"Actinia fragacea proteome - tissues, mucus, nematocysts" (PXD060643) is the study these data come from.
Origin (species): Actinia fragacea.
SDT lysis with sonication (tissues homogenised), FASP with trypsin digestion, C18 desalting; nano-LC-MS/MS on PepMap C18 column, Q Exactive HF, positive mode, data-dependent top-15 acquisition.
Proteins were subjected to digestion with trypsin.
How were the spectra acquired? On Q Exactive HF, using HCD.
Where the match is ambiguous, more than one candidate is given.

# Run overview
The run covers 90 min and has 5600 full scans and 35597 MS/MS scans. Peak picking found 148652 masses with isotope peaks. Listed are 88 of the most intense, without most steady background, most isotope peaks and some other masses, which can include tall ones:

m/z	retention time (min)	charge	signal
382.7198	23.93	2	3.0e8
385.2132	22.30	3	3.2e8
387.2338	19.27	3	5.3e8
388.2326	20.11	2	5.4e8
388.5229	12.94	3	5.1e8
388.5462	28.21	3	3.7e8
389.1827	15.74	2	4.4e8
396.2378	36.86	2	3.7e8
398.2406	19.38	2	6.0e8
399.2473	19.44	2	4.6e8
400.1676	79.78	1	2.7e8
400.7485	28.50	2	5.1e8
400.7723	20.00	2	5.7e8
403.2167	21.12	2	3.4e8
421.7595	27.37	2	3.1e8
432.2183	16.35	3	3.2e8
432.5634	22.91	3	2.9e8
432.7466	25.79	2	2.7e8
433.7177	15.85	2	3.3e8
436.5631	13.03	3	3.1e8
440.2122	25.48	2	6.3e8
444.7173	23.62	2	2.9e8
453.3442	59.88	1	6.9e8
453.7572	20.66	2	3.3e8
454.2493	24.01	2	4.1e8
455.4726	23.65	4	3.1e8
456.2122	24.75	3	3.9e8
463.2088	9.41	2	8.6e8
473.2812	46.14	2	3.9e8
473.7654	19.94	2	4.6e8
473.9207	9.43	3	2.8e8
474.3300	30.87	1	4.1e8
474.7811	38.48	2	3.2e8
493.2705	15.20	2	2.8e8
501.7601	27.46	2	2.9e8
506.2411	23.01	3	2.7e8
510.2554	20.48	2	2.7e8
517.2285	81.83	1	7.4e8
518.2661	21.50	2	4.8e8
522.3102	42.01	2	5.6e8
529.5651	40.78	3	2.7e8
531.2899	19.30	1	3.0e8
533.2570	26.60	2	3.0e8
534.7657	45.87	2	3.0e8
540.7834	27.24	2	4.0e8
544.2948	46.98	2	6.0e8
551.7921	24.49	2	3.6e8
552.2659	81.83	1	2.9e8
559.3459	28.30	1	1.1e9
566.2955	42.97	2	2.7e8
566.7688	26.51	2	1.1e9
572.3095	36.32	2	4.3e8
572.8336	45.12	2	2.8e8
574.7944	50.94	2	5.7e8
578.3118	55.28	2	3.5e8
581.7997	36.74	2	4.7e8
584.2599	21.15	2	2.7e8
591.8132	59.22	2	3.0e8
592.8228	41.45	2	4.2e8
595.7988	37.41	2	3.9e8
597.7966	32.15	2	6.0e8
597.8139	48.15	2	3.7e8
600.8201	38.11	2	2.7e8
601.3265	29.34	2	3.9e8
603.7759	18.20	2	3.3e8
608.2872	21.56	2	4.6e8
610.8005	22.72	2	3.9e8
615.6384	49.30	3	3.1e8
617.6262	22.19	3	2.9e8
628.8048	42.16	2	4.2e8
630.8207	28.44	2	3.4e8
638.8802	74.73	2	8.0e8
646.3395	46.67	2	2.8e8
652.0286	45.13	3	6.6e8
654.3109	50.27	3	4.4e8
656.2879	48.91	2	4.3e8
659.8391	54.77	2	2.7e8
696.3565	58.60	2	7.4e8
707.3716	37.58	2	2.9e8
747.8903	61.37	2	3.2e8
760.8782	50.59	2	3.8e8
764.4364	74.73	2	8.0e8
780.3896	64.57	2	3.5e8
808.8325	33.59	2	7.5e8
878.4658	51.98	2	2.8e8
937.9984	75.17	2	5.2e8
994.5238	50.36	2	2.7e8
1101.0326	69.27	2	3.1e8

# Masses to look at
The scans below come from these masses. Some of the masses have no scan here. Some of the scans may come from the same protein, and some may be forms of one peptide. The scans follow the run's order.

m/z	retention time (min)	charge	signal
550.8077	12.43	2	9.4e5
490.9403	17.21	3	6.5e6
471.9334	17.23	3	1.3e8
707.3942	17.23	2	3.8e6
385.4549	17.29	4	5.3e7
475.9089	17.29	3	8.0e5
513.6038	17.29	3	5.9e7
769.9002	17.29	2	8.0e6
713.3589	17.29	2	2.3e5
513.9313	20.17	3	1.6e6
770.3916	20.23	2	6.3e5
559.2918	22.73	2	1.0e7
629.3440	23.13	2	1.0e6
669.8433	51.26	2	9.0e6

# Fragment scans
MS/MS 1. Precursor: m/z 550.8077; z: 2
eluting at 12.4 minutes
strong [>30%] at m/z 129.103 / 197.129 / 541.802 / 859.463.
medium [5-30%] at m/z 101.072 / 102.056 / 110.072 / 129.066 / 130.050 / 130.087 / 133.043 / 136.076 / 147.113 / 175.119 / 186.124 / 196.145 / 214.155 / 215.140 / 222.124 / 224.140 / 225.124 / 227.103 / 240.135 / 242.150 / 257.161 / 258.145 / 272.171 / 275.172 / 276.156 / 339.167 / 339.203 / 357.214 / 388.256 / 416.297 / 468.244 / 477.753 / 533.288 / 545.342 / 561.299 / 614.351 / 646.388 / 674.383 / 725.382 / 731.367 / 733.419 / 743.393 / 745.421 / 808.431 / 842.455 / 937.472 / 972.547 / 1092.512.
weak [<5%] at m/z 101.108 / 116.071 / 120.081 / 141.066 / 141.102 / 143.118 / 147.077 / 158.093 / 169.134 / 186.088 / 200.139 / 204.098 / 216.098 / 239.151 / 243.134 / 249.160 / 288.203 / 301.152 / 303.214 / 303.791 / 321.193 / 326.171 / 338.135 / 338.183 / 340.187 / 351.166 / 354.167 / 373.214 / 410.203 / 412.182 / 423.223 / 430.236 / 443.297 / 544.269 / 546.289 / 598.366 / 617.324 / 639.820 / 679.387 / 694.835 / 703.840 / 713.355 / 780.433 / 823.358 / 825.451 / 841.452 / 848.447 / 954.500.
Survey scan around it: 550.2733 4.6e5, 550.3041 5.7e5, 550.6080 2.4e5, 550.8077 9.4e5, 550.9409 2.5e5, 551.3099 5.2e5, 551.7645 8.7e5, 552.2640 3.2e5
Top hit: QLNALREEK
Match probability: 99%
Source protein: Major antigen-like (LOC116302485, A0A6P8ILG1, Actinia tenebrosa)
Marked peaks:
a1 101.072
K immonium 101.108
E immonium 102.056
y1-H2O 129.103
y1-NH3 130.087
y1 147.113
a2 214.155
b2-H2O 224.140
b2-NH3 225.124
b2 242.150
y2-H2O 258.145
y2 276.156
b3-H2O 338.183
b3-NH3 339.167
y6++ 373.214
b4-NH3 410.203
y7++ 430.236
b8++ 477.753
prec-H2O++ 541.802
y4-NH3 544.269
y4 561.299
y5 674.383
b6-NH3 679.387
y6 745.421
b7-NH3 808.431
b7 825.451
y7-H2O 841.452
y7 859.463
b8-NH3 937.472
b8 954.500
y8 972.547

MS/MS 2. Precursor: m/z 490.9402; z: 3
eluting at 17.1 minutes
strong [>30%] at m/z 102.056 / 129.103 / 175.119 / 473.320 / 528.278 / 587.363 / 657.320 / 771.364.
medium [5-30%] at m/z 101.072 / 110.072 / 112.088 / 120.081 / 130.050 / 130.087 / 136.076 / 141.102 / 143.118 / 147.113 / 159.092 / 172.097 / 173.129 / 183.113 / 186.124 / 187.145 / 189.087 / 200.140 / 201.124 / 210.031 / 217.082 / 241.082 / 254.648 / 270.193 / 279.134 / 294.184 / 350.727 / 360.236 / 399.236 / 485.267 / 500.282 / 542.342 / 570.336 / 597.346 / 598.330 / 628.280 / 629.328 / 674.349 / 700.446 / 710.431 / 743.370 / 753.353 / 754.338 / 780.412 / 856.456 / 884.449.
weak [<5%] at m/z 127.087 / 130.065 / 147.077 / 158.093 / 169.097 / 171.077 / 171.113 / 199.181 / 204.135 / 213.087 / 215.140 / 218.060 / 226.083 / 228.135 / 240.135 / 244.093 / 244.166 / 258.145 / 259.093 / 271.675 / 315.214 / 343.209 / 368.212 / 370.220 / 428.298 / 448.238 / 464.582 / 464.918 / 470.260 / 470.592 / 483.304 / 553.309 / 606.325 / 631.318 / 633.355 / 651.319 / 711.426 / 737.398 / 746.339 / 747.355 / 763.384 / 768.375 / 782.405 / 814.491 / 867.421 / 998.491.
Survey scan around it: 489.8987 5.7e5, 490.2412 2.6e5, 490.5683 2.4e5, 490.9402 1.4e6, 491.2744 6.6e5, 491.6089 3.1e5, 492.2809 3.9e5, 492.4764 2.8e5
Top hit: RLEEENINLK(cam)R
Match probability: 90%
Source protein: Major antigen-like (LOC116302485, A0A6P8ILG1, Actinia tenebrosa)
Marked peaks:
E immonium 102.056
R-NH3 immonium 112.088
b2-NH3++ 127.087
y1-NH3 158.093
y1 175.119
internal NI-CO 200.140
internal EN-H2O 226.083
internal NI 228.135
internal EE-H2O 241.082
internal EN 244.093
internal EE 259.093
b2 270.193
y4++ 294.184
y2-NH3 343.209
y5++ 350.727
y2 360.236
b3 399.236
y3 473.320
prec-NH3+++ 485.267
a4 500.282
b4 528.278
y4-NH3 570.336
y4 587.363
a5 629.328
b5 657.320
y5 700.446
a6 743.370
b6-H2O 753.353
b6-NH3 754.338
b6 771.364
y6 814.491
a7 856.456
b7-NH3 867.421
b7 884.449
b8 998.491

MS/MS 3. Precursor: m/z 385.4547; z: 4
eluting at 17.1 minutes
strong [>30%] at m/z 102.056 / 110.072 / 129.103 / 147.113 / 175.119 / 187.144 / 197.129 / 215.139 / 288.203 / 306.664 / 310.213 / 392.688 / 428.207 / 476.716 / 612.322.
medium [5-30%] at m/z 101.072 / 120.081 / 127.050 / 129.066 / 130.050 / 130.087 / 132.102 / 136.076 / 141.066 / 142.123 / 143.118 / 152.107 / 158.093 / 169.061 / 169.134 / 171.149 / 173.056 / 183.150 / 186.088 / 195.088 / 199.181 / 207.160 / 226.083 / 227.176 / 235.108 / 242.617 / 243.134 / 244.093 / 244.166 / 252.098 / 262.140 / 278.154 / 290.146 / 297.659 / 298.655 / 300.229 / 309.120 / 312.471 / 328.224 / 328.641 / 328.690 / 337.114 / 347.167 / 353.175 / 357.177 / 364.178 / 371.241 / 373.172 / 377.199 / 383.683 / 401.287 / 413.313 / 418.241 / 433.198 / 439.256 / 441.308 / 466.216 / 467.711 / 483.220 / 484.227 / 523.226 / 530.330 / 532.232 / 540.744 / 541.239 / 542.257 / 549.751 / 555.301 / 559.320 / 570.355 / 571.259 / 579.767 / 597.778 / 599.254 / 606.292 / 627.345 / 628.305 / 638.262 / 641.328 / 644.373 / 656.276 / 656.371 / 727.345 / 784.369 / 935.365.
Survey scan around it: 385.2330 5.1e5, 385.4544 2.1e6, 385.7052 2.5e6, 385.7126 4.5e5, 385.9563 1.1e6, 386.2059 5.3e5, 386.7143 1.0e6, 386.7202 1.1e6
Top hit: LTIIENAGDGHRDK
Match probability: 99%
Source protein: Major antigen-like (LOC116302485, A0A6P8ILG1, Actinia tenebrosa)
Marked peaks:
internal AG-CO 101.072
E immonium 102.056
H immonium 110.072
internal AG 129.066
y1-H2O 129.103
y1-NH3 130.087
y1 147.113
internal NA-CO 158.093
internal GD 173.056
internal NA 186.088
a2 187.144
internal GH 195.088
b2-H2O 197.129
internal II-CO 199.181
b2 215.139
internal EN-H2O 226.083
internal II 227.176
internal IE 243.134
internal EN 244.093
y2 262.140
y4++ 278.154
y5-H2O++ 297.659
a3 300.229
y5++ 306.664
b3-H2O 310.213
b3 328.224
internal IEN 357.177
y6++ 364.178
y7-H2O++ 383.683
y7++ 392.688
a4 413.313
y3 418.241
y8++ 428.207
b4 441.308
internal DGHR 466.216
y9-NH3++ 476.716
y10-H2O++ 540.744
y10-NH3++ 541.239
y10++ 549.751
y4 555.301
b5 570.355
y11-NH3++ 597.778
y11++ 606.292
y5 612.322
y6 727.345
y7 784.369

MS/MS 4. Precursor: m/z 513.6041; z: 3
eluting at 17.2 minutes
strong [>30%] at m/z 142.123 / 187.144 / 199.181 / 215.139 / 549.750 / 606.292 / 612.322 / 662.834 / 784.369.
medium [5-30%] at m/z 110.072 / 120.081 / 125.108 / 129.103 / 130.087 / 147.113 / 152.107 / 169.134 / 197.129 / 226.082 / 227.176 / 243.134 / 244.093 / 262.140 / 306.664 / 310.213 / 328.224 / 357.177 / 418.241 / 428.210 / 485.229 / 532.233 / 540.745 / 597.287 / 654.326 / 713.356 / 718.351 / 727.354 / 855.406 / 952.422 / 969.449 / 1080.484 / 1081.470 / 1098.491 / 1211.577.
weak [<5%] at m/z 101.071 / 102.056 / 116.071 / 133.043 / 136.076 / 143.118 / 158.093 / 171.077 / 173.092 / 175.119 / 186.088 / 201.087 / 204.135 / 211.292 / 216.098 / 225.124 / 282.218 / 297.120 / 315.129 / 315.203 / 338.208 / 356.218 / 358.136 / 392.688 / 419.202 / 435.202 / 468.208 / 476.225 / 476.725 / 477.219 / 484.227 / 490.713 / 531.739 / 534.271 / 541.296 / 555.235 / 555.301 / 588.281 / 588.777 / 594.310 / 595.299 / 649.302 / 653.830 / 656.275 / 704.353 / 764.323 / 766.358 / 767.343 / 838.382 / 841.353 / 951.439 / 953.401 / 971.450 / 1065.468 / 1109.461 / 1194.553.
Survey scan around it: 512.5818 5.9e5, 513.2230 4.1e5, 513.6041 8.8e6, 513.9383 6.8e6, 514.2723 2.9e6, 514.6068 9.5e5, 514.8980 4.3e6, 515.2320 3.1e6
The same neutral mass as scan 3, at another charge and at about the same time. The peaks in common include that scan's y5, y5++, y6, y7, y7++, y8++, y10++ and y11++.
Top hit: LTIIENAGDGHRDK
Match probability: 99%
Source protein: Major antigen-like (LOC116302485, A0A6P8ILG1, Actinia tenebrosa)
Marked peaks:
E immonium 102.056
H immonium 110.072
y1-H2O 129.103
y1-NH3 130.087
y1 147.113
internal NA-CO 158.093
internal NA 186.088
a2 187.144
b2-H2O 197.129
internal II-CO 199.181
b2 215.139
internal EN-CO 216.098
internal IE-H2O 225.124
internal EN-H2O 226.082
internal II 227.176
internal IE 243.134
internal EN 244.093
y2 262.140
internal ENA-H2O 297.120
y5++ 306.664
b3-H2O 310.213
internal ENA 315.129
b3 328.224
internal IIE-H2O 338.208
internal IIE 356.218
internal IEN 357.177
internal NAGD 358.136
y7++ 392.688
y3 418.241
y8-H2O++ 419.202
y8++ 428.210
y9-H2O++ 476.225
y9++ 485.229
y10-H2O++ 540.745
y10++ 549.750
y4 555.301
y5-H2O 594.310
y5-NH3 595.299
y11-H2O++ 597.287
y11++ 606.292
y5 612.322
y12-H2O++ 653.830
y12-NH3++ 654.326
y12++ 662.834
y13-H2O++ 704.353
y13++ 713.356
y6 727.354
y7-H2O 766.358
y7-NH3 767.343
y7 784.369
y8-NH3 838.382
y8 855.406
y9-H2O 951.439
y9-NH3 952.422
y9 969.449
y10-H2O 1080.484
y10-NH3 1081.470
y10 1098.491
y11-NH3 1194.553
y11 1211.577

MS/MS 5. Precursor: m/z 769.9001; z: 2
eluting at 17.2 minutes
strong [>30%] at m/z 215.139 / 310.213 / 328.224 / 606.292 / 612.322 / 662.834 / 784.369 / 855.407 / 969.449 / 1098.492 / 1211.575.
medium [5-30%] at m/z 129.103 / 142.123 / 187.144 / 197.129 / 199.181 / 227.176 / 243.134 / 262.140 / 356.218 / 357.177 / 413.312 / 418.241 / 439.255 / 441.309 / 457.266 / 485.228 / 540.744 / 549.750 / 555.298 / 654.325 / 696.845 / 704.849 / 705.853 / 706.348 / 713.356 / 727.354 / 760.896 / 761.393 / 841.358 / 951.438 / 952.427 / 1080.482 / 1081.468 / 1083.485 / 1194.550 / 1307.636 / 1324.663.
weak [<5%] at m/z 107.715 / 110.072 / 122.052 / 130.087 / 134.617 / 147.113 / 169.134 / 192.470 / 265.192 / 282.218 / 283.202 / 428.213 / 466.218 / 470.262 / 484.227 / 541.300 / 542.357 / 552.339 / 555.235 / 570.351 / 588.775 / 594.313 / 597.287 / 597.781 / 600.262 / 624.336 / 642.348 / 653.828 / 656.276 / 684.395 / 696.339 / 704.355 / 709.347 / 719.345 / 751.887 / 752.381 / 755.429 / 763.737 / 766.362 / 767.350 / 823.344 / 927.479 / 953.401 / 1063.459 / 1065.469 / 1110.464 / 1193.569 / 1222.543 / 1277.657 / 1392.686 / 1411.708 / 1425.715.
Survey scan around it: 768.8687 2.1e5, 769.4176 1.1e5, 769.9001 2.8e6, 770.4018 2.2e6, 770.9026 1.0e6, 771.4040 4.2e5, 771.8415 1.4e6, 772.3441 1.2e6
The same neutral mass as scan 3, at another charge and at about the same time. Recurring here: that scan's y2, y3, y4, y5, y6, y7, y10++ and y11++.
Top hit: LTIIENAGDGHRDK
Match probability: 99%
Source protein: Major antigen-like (LOC116302485, A0A6P8ILG1, Actinia tenebrosa)
Marked peaks:
H immonium 110.072
y1-H2O 129.103
y1-NH3 130.087
y1 147.113
a2 187.144
b2-H2O 197.129
internal II-CO 199.181
b2 215.139
internal II 227.176
internal IE 243.134
y2 262.140
b3-H2O 310.213
b3 328.224
internal IIE 356.218
internal IEN 357.177
a4 413.312
y3 418.241
internal IENA 428.213
b4 441.309
internal TIIE 457.266
internal DGHR 466.218
internal IIEN 470.262
y9++ 485.228
y10-H2O++ 540.744
a5 542.357
y10++ 549.750
b5-H2O 552.339
y4 555.298
b5 570.351
y5-H2O 594.313
y11-H2O++ 597.287
y11-NH3++ 597.781
y11++ 606.292
y5 612.322
y12-H2O++ 653.828
y12-NH3++ 654.325
y12++ 662.834
b6 684.395
b13++ 696.845
y13-H2O++ 704.355
y13-NH3++ 704.849
y13++ 713.356
y6 727.354
b7 755.429
prec-H2O++ 760.896
prec-NH3++ 761.393
y7-H2O 766.362
y7-NH3 767.350
y7 784.369
y8 855.407
b9 927.479
y9-H2O 951.438
y9-NH3 952.427
y9 969.449
y10-H2O 1080.482
y10-NH3 1081.468
y10 1098.492
y11-H2O 1193.569
y11-NH3 1194.550
y11 1211.575
b12 1277.657
y12-NH3 1307.636
y12 1324.663
b13 1392.686
y13 1425.715

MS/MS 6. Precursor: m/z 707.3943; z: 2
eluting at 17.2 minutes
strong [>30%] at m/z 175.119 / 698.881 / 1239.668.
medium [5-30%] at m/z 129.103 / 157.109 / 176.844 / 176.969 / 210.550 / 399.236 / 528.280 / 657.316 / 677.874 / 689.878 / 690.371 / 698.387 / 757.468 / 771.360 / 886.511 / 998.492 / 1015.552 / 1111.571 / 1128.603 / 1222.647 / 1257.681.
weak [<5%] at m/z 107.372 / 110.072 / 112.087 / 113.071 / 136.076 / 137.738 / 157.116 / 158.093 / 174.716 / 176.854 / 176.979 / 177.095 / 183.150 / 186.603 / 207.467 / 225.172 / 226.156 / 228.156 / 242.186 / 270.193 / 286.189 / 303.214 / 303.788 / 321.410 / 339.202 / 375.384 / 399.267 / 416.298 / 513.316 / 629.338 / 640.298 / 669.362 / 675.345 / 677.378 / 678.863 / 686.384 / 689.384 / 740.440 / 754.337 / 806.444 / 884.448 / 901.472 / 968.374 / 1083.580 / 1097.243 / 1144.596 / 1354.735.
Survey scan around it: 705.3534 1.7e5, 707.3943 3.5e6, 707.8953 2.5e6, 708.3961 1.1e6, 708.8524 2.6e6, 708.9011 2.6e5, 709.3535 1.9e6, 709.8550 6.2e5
Relative to scan 2, this peptide measures about 57.02 Da lighter. Recurring here: scan 2's b2, b3, b4, b5, b6, b7, b8 and y1. Shifted by that mass: scan 2's y2 to 303.214, y3 to 416.298, y6 to 757.468.
Top hit: RLEEENINLKR
Match probability: 99%
Source protein: Major antigen-like (LOC116302485, A0A6P8ILG1, Actinia tenebrosa)
Marked peaks:
R-NH3 immonium 112.087
y1-H2O 157.109
y1-NH3 158.093
y1 175.119
internal LK 242.186
b2 270.193
y2-NH3 286.189
y2 303.214
b3 399.236
y3-NH3 399.267
y3 416.298
y4-NH3 513.316
b4 528.280
y10++ 629.338
b5-NH3 640.298
b5 657.316
prec-H2O++ 698.387
prec-NH3++ 698.881
y6-NH3 740.440
b6-NH3 754.337
y6 757.468
b6 771.360
b7 884.448
y7 886.511
b8 998.492
y8 1015.552
a9 1083.580
b9 1111.571
y9 1144.596
b10-NH3 1222.647
b10 1239.668
y10 1257.681

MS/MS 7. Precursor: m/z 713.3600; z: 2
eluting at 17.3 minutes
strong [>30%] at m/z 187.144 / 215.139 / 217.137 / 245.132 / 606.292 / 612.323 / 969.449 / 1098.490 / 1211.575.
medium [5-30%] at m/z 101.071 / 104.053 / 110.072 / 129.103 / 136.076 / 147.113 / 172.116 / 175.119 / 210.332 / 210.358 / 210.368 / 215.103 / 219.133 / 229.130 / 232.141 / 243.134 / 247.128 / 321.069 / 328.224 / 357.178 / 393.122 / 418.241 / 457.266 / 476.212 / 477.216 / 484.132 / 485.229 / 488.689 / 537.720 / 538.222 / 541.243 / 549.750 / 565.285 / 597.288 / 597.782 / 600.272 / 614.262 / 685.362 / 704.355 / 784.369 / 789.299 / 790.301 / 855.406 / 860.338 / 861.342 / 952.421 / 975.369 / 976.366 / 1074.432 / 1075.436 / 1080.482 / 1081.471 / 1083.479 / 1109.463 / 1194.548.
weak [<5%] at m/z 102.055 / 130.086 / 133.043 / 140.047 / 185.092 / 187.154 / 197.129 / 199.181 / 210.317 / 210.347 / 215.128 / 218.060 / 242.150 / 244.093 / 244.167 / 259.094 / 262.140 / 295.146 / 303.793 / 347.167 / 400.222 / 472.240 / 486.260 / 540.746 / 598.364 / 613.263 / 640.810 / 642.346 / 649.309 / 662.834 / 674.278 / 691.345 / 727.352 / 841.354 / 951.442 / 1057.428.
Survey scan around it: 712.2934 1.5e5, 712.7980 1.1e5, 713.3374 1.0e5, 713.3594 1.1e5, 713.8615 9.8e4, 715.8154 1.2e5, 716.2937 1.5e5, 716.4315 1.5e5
Against scan 5, the neutral mass is about 113.08 Da lighter. The two peak together, so the shorter may have broken off the longer in the ion source. Shared peaks include that scan's y8, y9, y9++, y10, y10++, y11, y11++ and y12++. Moved by the same mass: that scan's b3 to 215.139 (b2 here), b4 to 328.224 (b3 here), b5 to 457.266 (b4 here), b7 to 642.346 (b6 here).
Top hit: TIIENAGDGHRDK
Match probability: 99%
Source protein: Major antigen-like (LOC116302485, A0A6P8ILG1, Actinia tenebrosa)
Marked peaks:
E immonium 102.055
H immonium 110.072
y1-H2O 129.103
y1-NH3 130.086
y1 147.113
a2 187.144
b2-H2O 197.129
b2 215.139
internal IE 243.134
internal EN 244.093
y2 262.140
b3 328.224
internal IEN 357.178
y3 418.241
b4 457.266
y9++ 485.229
y10-H2O++ 540.746
y10++ 549.750
y11-H2O++ 597.288
y11-NH3++ 597.782
y11++ 606.292
y5 612.323
b6 642.346
y12++ 662.834
prec-H2O++ 704.355
y6 727.352
y7 784.369
y8 855.406
y9-H2O 951.442
y9-NH3 952.421
y9 969.449
y10-H2O 1080.482
y10-NH3 1081.471
y10 1098.490
y11-NH3 1194.548
y11 1211.575

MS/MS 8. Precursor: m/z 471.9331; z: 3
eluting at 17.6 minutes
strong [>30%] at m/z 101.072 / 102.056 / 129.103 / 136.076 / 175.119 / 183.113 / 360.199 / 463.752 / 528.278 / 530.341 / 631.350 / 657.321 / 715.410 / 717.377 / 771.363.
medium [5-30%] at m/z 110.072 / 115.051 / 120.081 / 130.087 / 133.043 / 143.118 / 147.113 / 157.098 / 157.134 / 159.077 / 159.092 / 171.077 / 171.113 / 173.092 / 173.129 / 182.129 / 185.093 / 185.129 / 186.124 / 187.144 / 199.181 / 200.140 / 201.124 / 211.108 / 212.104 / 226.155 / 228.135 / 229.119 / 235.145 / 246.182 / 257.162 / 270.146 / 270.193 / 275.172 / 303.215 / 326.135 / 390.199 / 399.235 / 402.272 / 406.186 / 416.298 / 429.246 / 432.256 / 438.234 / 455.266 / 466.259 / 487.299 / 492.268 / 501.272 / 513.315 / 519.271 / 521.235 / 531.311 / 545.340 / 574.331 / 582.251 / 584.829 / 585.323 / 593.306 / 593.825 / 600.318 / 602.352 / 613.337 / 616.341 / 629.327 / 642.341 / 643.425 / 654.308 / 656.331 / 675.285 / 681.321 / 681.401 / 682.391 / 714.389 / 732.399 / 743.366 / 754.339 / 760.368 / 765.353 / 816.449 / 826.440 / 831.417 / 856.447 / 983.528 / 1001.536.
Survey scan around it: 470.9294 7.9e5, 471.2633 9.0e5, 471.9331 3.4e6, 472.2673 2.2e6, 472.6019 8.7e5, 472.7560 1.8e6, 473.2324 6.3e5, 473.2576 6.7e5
The same neutral mass as scan 6, in a different charge state and at about the same time. Recurring here: scan 6's b2, b3, b4, b5, b6, y1, y2 and y3.
Top hit: RLEEENINLKR
Match probability: 99%
Source protein: Major antigen-like (LOC116302485, A0A6P8ILG1, Actinia tenebrosa)
Marked peaks:
E immonium 102.056
y1 175.119
y3-NH3++ 200.140
y4-NH3++ 257.162
b2 270.193
y2 303.215
b3 399.235
y3 416.298
prec-NH3+++ 466.259
y4-NH3 513.315
b4 528.278
y4 530.341
a5 629.327
y5 643.425
b5 657.321
a6 743.366
b6-NH3 754.339
b6 771.363

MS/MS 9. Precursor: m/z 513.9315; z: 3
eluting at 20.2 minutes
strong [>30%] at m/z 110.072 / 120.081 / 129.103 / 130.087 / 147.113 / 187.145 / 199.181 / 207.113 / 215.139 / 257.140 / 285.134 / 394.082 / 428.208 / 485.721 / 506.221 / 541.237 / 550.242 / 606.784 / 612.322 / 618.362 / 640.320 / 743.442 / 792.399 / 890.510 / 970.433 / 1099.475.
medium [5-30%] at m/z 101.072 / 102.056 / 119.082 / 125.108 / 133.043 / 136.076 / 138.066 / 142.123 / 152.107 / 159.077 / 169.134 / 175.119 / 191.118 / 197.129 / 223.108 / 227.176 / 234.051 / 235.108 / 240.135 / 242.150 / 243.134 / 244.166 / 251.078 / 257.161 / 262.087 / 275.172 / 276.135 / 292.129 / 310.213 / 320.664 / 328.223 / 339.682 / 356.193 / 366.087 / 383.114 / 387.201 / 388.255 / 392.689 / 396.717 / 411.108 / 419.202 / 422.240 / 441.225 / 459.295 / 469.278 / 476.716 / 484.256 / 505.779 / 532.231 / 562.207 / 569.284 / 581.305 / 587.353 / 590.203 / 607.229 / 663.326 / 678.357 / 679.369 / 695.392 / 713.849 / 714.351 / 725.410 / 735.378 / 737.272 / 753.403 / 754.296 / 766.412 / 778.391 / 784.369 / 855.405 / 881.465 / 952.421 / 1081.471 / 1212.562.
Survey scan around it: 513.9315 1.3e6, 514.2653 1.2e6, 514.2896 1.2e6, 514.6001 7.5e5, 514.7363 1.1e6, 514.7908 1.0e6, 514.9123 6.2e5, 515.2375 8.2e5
Against scan 4, this peptide measures about 0.98 Da heavier. The peaks in common include scan 4's b2, b3, y1, y5, y7, y7++, y8 and y8++. Moved by the same mass, divided by the ion's charge: that scan's y9 to 970.433, y9++ to 485.721, y10 to 1099.475, y10++ to 550.242, y11 to 1212.562.
Top hit: LTIIEN(deam)AGDGHRDK
Match probability: 99%
Source protein: Major antigen-like (LOC116302485, A0A6P8ILG1, Actinia tenebrosa)
Marked peaks:
E immonium 102.056
H immonium 110.072
y1-H2O 129.103
y1-NH3 130.087
y1 147.113
a2 187.145
b2-H2O 197.129
b2 215.139
b3-H2O 310.213
b3 328.223
y7++ 392.689
y8-H2O++ 419.202
y8++ 428.208
y9-H2O++ 476.716
y9++ 485.721
y10-H2O++ 541.237
y10++ 550.242
y11++ 606.784
y5 612.322
y12++ 663.326
y13++ 713.849
y13++ iso1 714.351
y7 784.369
y8 855.405
y9-H2O 952.421
y9 970.433
y10-H2O 1081.471
y10 1099.475
y11 1212.562

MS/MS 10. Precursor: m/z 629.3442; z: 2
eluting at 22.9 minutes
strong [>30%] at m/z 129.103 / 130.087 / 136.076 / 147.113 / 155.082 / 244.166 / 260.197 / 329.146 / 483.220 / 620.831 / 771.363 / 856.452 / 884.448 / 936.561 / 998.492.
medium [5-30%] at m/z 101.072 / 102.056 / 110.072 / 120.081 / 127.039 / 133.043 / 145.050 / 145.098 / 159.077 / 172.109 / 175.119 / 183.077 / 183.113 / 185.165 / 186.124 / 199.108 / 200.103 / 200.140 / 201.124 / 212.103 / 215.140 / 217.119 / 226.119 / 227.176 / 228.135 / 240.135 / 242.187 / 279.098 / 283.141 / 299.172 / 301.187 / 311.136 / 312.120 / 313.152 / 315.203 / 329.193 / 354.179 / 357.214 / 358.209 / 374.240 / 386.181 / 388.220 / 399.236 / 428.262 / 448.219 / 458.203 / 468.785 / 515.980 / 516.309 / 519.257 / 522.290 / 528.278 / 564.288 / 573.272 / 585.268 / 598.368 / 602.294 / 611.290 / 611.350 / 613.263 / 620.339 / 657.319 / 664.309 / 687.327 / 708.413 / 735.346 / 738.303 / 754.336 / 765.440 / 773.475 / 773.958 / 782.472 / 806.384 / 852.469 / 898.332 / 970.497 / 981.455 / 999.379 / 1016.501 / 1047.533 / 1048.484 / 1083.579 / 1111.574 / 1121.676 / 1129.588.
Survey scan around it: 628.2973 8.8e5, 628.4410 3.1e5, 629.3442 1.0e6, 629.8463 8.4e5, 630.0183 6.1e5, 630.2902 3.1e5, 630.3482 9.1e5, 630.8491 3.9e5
Relative to scan 6, the neutral mass is about 156.10 Da lighter. Recurring here: that scan's b3, b4, b5, b6, b7, b8 and b9. Moved by the same mass: that scan's y2 to 147.113 (y1 here), y3 to 260.197 (y2 here).
Top hit: RLEEENINLK
Match probability: 99%
Source protein: Major antigen-like (LOC116302485, A0A6P8ILG1, Actinia tenebrosa)
Marked peaks:
E immonium 102.056
y1-H2O 129.103
y1-NH3 130.087
y1 147.113
y2-H2O 242.187
y2 260.197
y5++ 301.187
y3-NH3 357.214
y3 374.240
b3 399.236
b4 528.278
prec-H2O++ 620.339
prec-NH3++ 620.831
b5 657.319
b6-NH3 754.336
b6 771.363
a7 856.452
b7 884.448
a8 970.497
b8-NH3 981.455
b8 998.492
y9-H2O 1083.579
b9 1111.574

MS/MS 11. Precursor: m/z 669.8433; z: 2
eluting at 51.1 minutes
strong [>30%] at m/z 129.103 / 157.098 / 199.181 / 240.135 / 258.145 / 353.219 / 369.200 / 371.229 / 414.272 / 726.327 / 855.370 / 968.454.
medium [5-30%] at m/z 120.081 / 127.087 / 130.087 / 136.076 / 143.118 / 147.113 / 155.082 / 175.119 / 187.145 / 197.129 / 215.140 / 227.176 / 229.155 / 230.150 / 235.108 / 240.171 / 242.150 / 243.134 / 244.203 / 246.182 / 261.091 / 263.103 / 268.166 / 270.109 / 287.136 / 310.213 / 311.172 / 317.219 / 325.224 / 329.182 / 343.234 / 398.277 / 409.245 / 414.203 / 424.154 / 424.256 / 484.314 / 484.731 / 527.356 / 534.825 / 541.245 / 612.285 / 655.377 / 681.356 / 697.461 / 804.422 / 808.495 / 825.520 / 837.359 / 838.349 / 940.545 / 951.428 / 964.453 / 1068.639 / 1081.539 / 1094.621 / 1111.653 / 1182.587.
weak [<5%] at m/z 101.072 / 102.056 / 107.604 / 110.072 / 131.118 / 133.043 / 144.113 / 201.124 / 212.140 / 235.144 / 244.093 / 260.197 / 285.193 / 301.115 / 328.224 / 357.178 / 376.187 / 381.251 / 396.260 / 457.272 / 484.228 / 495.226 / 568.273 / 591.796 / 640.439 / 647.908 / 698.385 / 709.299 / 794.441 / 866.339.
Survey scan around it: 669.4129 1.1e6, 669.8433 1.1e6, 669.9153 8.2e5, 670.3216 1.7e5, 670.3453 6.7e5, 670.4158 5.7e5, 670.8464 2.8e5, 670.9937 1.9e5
Top hit: (carb)-LTIIENAGDGHR
Match probability: 85%
Next best: none of these 15%
Source protein: Major antigen-like (LOC116302485, A0A6P8ILG1, Actinia tenebrosa)
Marked peaks:
E immonium 102.056
H immonium 110.072
a1 129.103
b1 157.098
y1 175.119
internal TI-CO 187.145
internal TI-H2O 197.129
internal II-CO 199.181
internal TI 215.140
internal II 227.176
a2 230.150
b2-H2O 240.135
internal IE 243.134
internal EN 244.093
b2 258.145
internal AGDG 301.115
internal TII-H2O 310.213
internal TII 328.224
a3 343.234
b3-H2O 353.219
internal IEN 357.178
y3 369.200
b3 371.229
y4 484.228
b4 484.314
y9++ 484.731
y5 541.245
y11++ 591.796
y6 612.285
y7-NH3 709.299
y7 726.327
y8-H2O 837.359
y8-NH3 838.349
y8 855.370
y9-NH3 951.428
y9 968.454
y10 1081.539
y11 1182.587

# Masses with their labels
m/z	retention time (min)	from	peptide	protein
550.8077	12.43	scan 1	QLNALREEK	Major antigen-like (A0A6P8ILG1)
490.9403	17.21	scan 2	RLEEENINLK(cam)R	Major antigen-like (A0A6P8ILG1)
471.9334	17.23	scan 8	RLEEENINLKR	Major antigen-like (A0A6P8ILG1)
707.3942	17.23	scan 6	RLEEENINLKR	Major antigen-like (A0A6P8ILG1)
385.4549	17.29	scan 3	LTIIENAGDGHRDK	Major antigen-like (A0A6P8ILG1)
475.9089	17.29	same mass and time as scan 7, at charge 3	TIIENAGDGHRDK	Major antigen-like (A0A6P8ILG1)
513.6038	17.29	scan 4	LTIIENAGDGHRDK	Major antigen-like (A0A6P8ILG1)
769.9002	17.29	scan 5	LTIIENAGDGHRDK	Major antigen-like (A0A6P8ILG1)
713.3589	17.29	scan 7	TIIENAGDGHRDK	Major antigen-like (A0A6P8ILG1)
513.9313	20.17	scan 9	LTIIEN(deam)AGDGHRDK	Major antigen-like (A0A6P8ILG1)
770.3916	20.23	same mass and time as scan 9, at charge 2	LTIIEN(deam)AGDGHRDK	Major antigen-like (A0A6P8ILG1)
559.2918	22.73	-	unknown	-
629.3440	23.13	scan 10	RLEEENINLK	Major antigen-like (A0A6P8ILG1)
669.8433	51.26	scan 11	(carb)-LTIIENAGDGHR	Major antigen-like (A0A6P8ILG1)

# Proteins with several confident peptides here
- Scans 1, 2, 3, 4, 5, 6, 7, 8, 9, 10 and 11: 6 peptides of Major antigen-like (LOC116302485, A0A6P8ILG1, Actinia tenebrosa). These scans cover residues 1481-1489, 1566-1579 and 1582-1592 of its 2835 residues.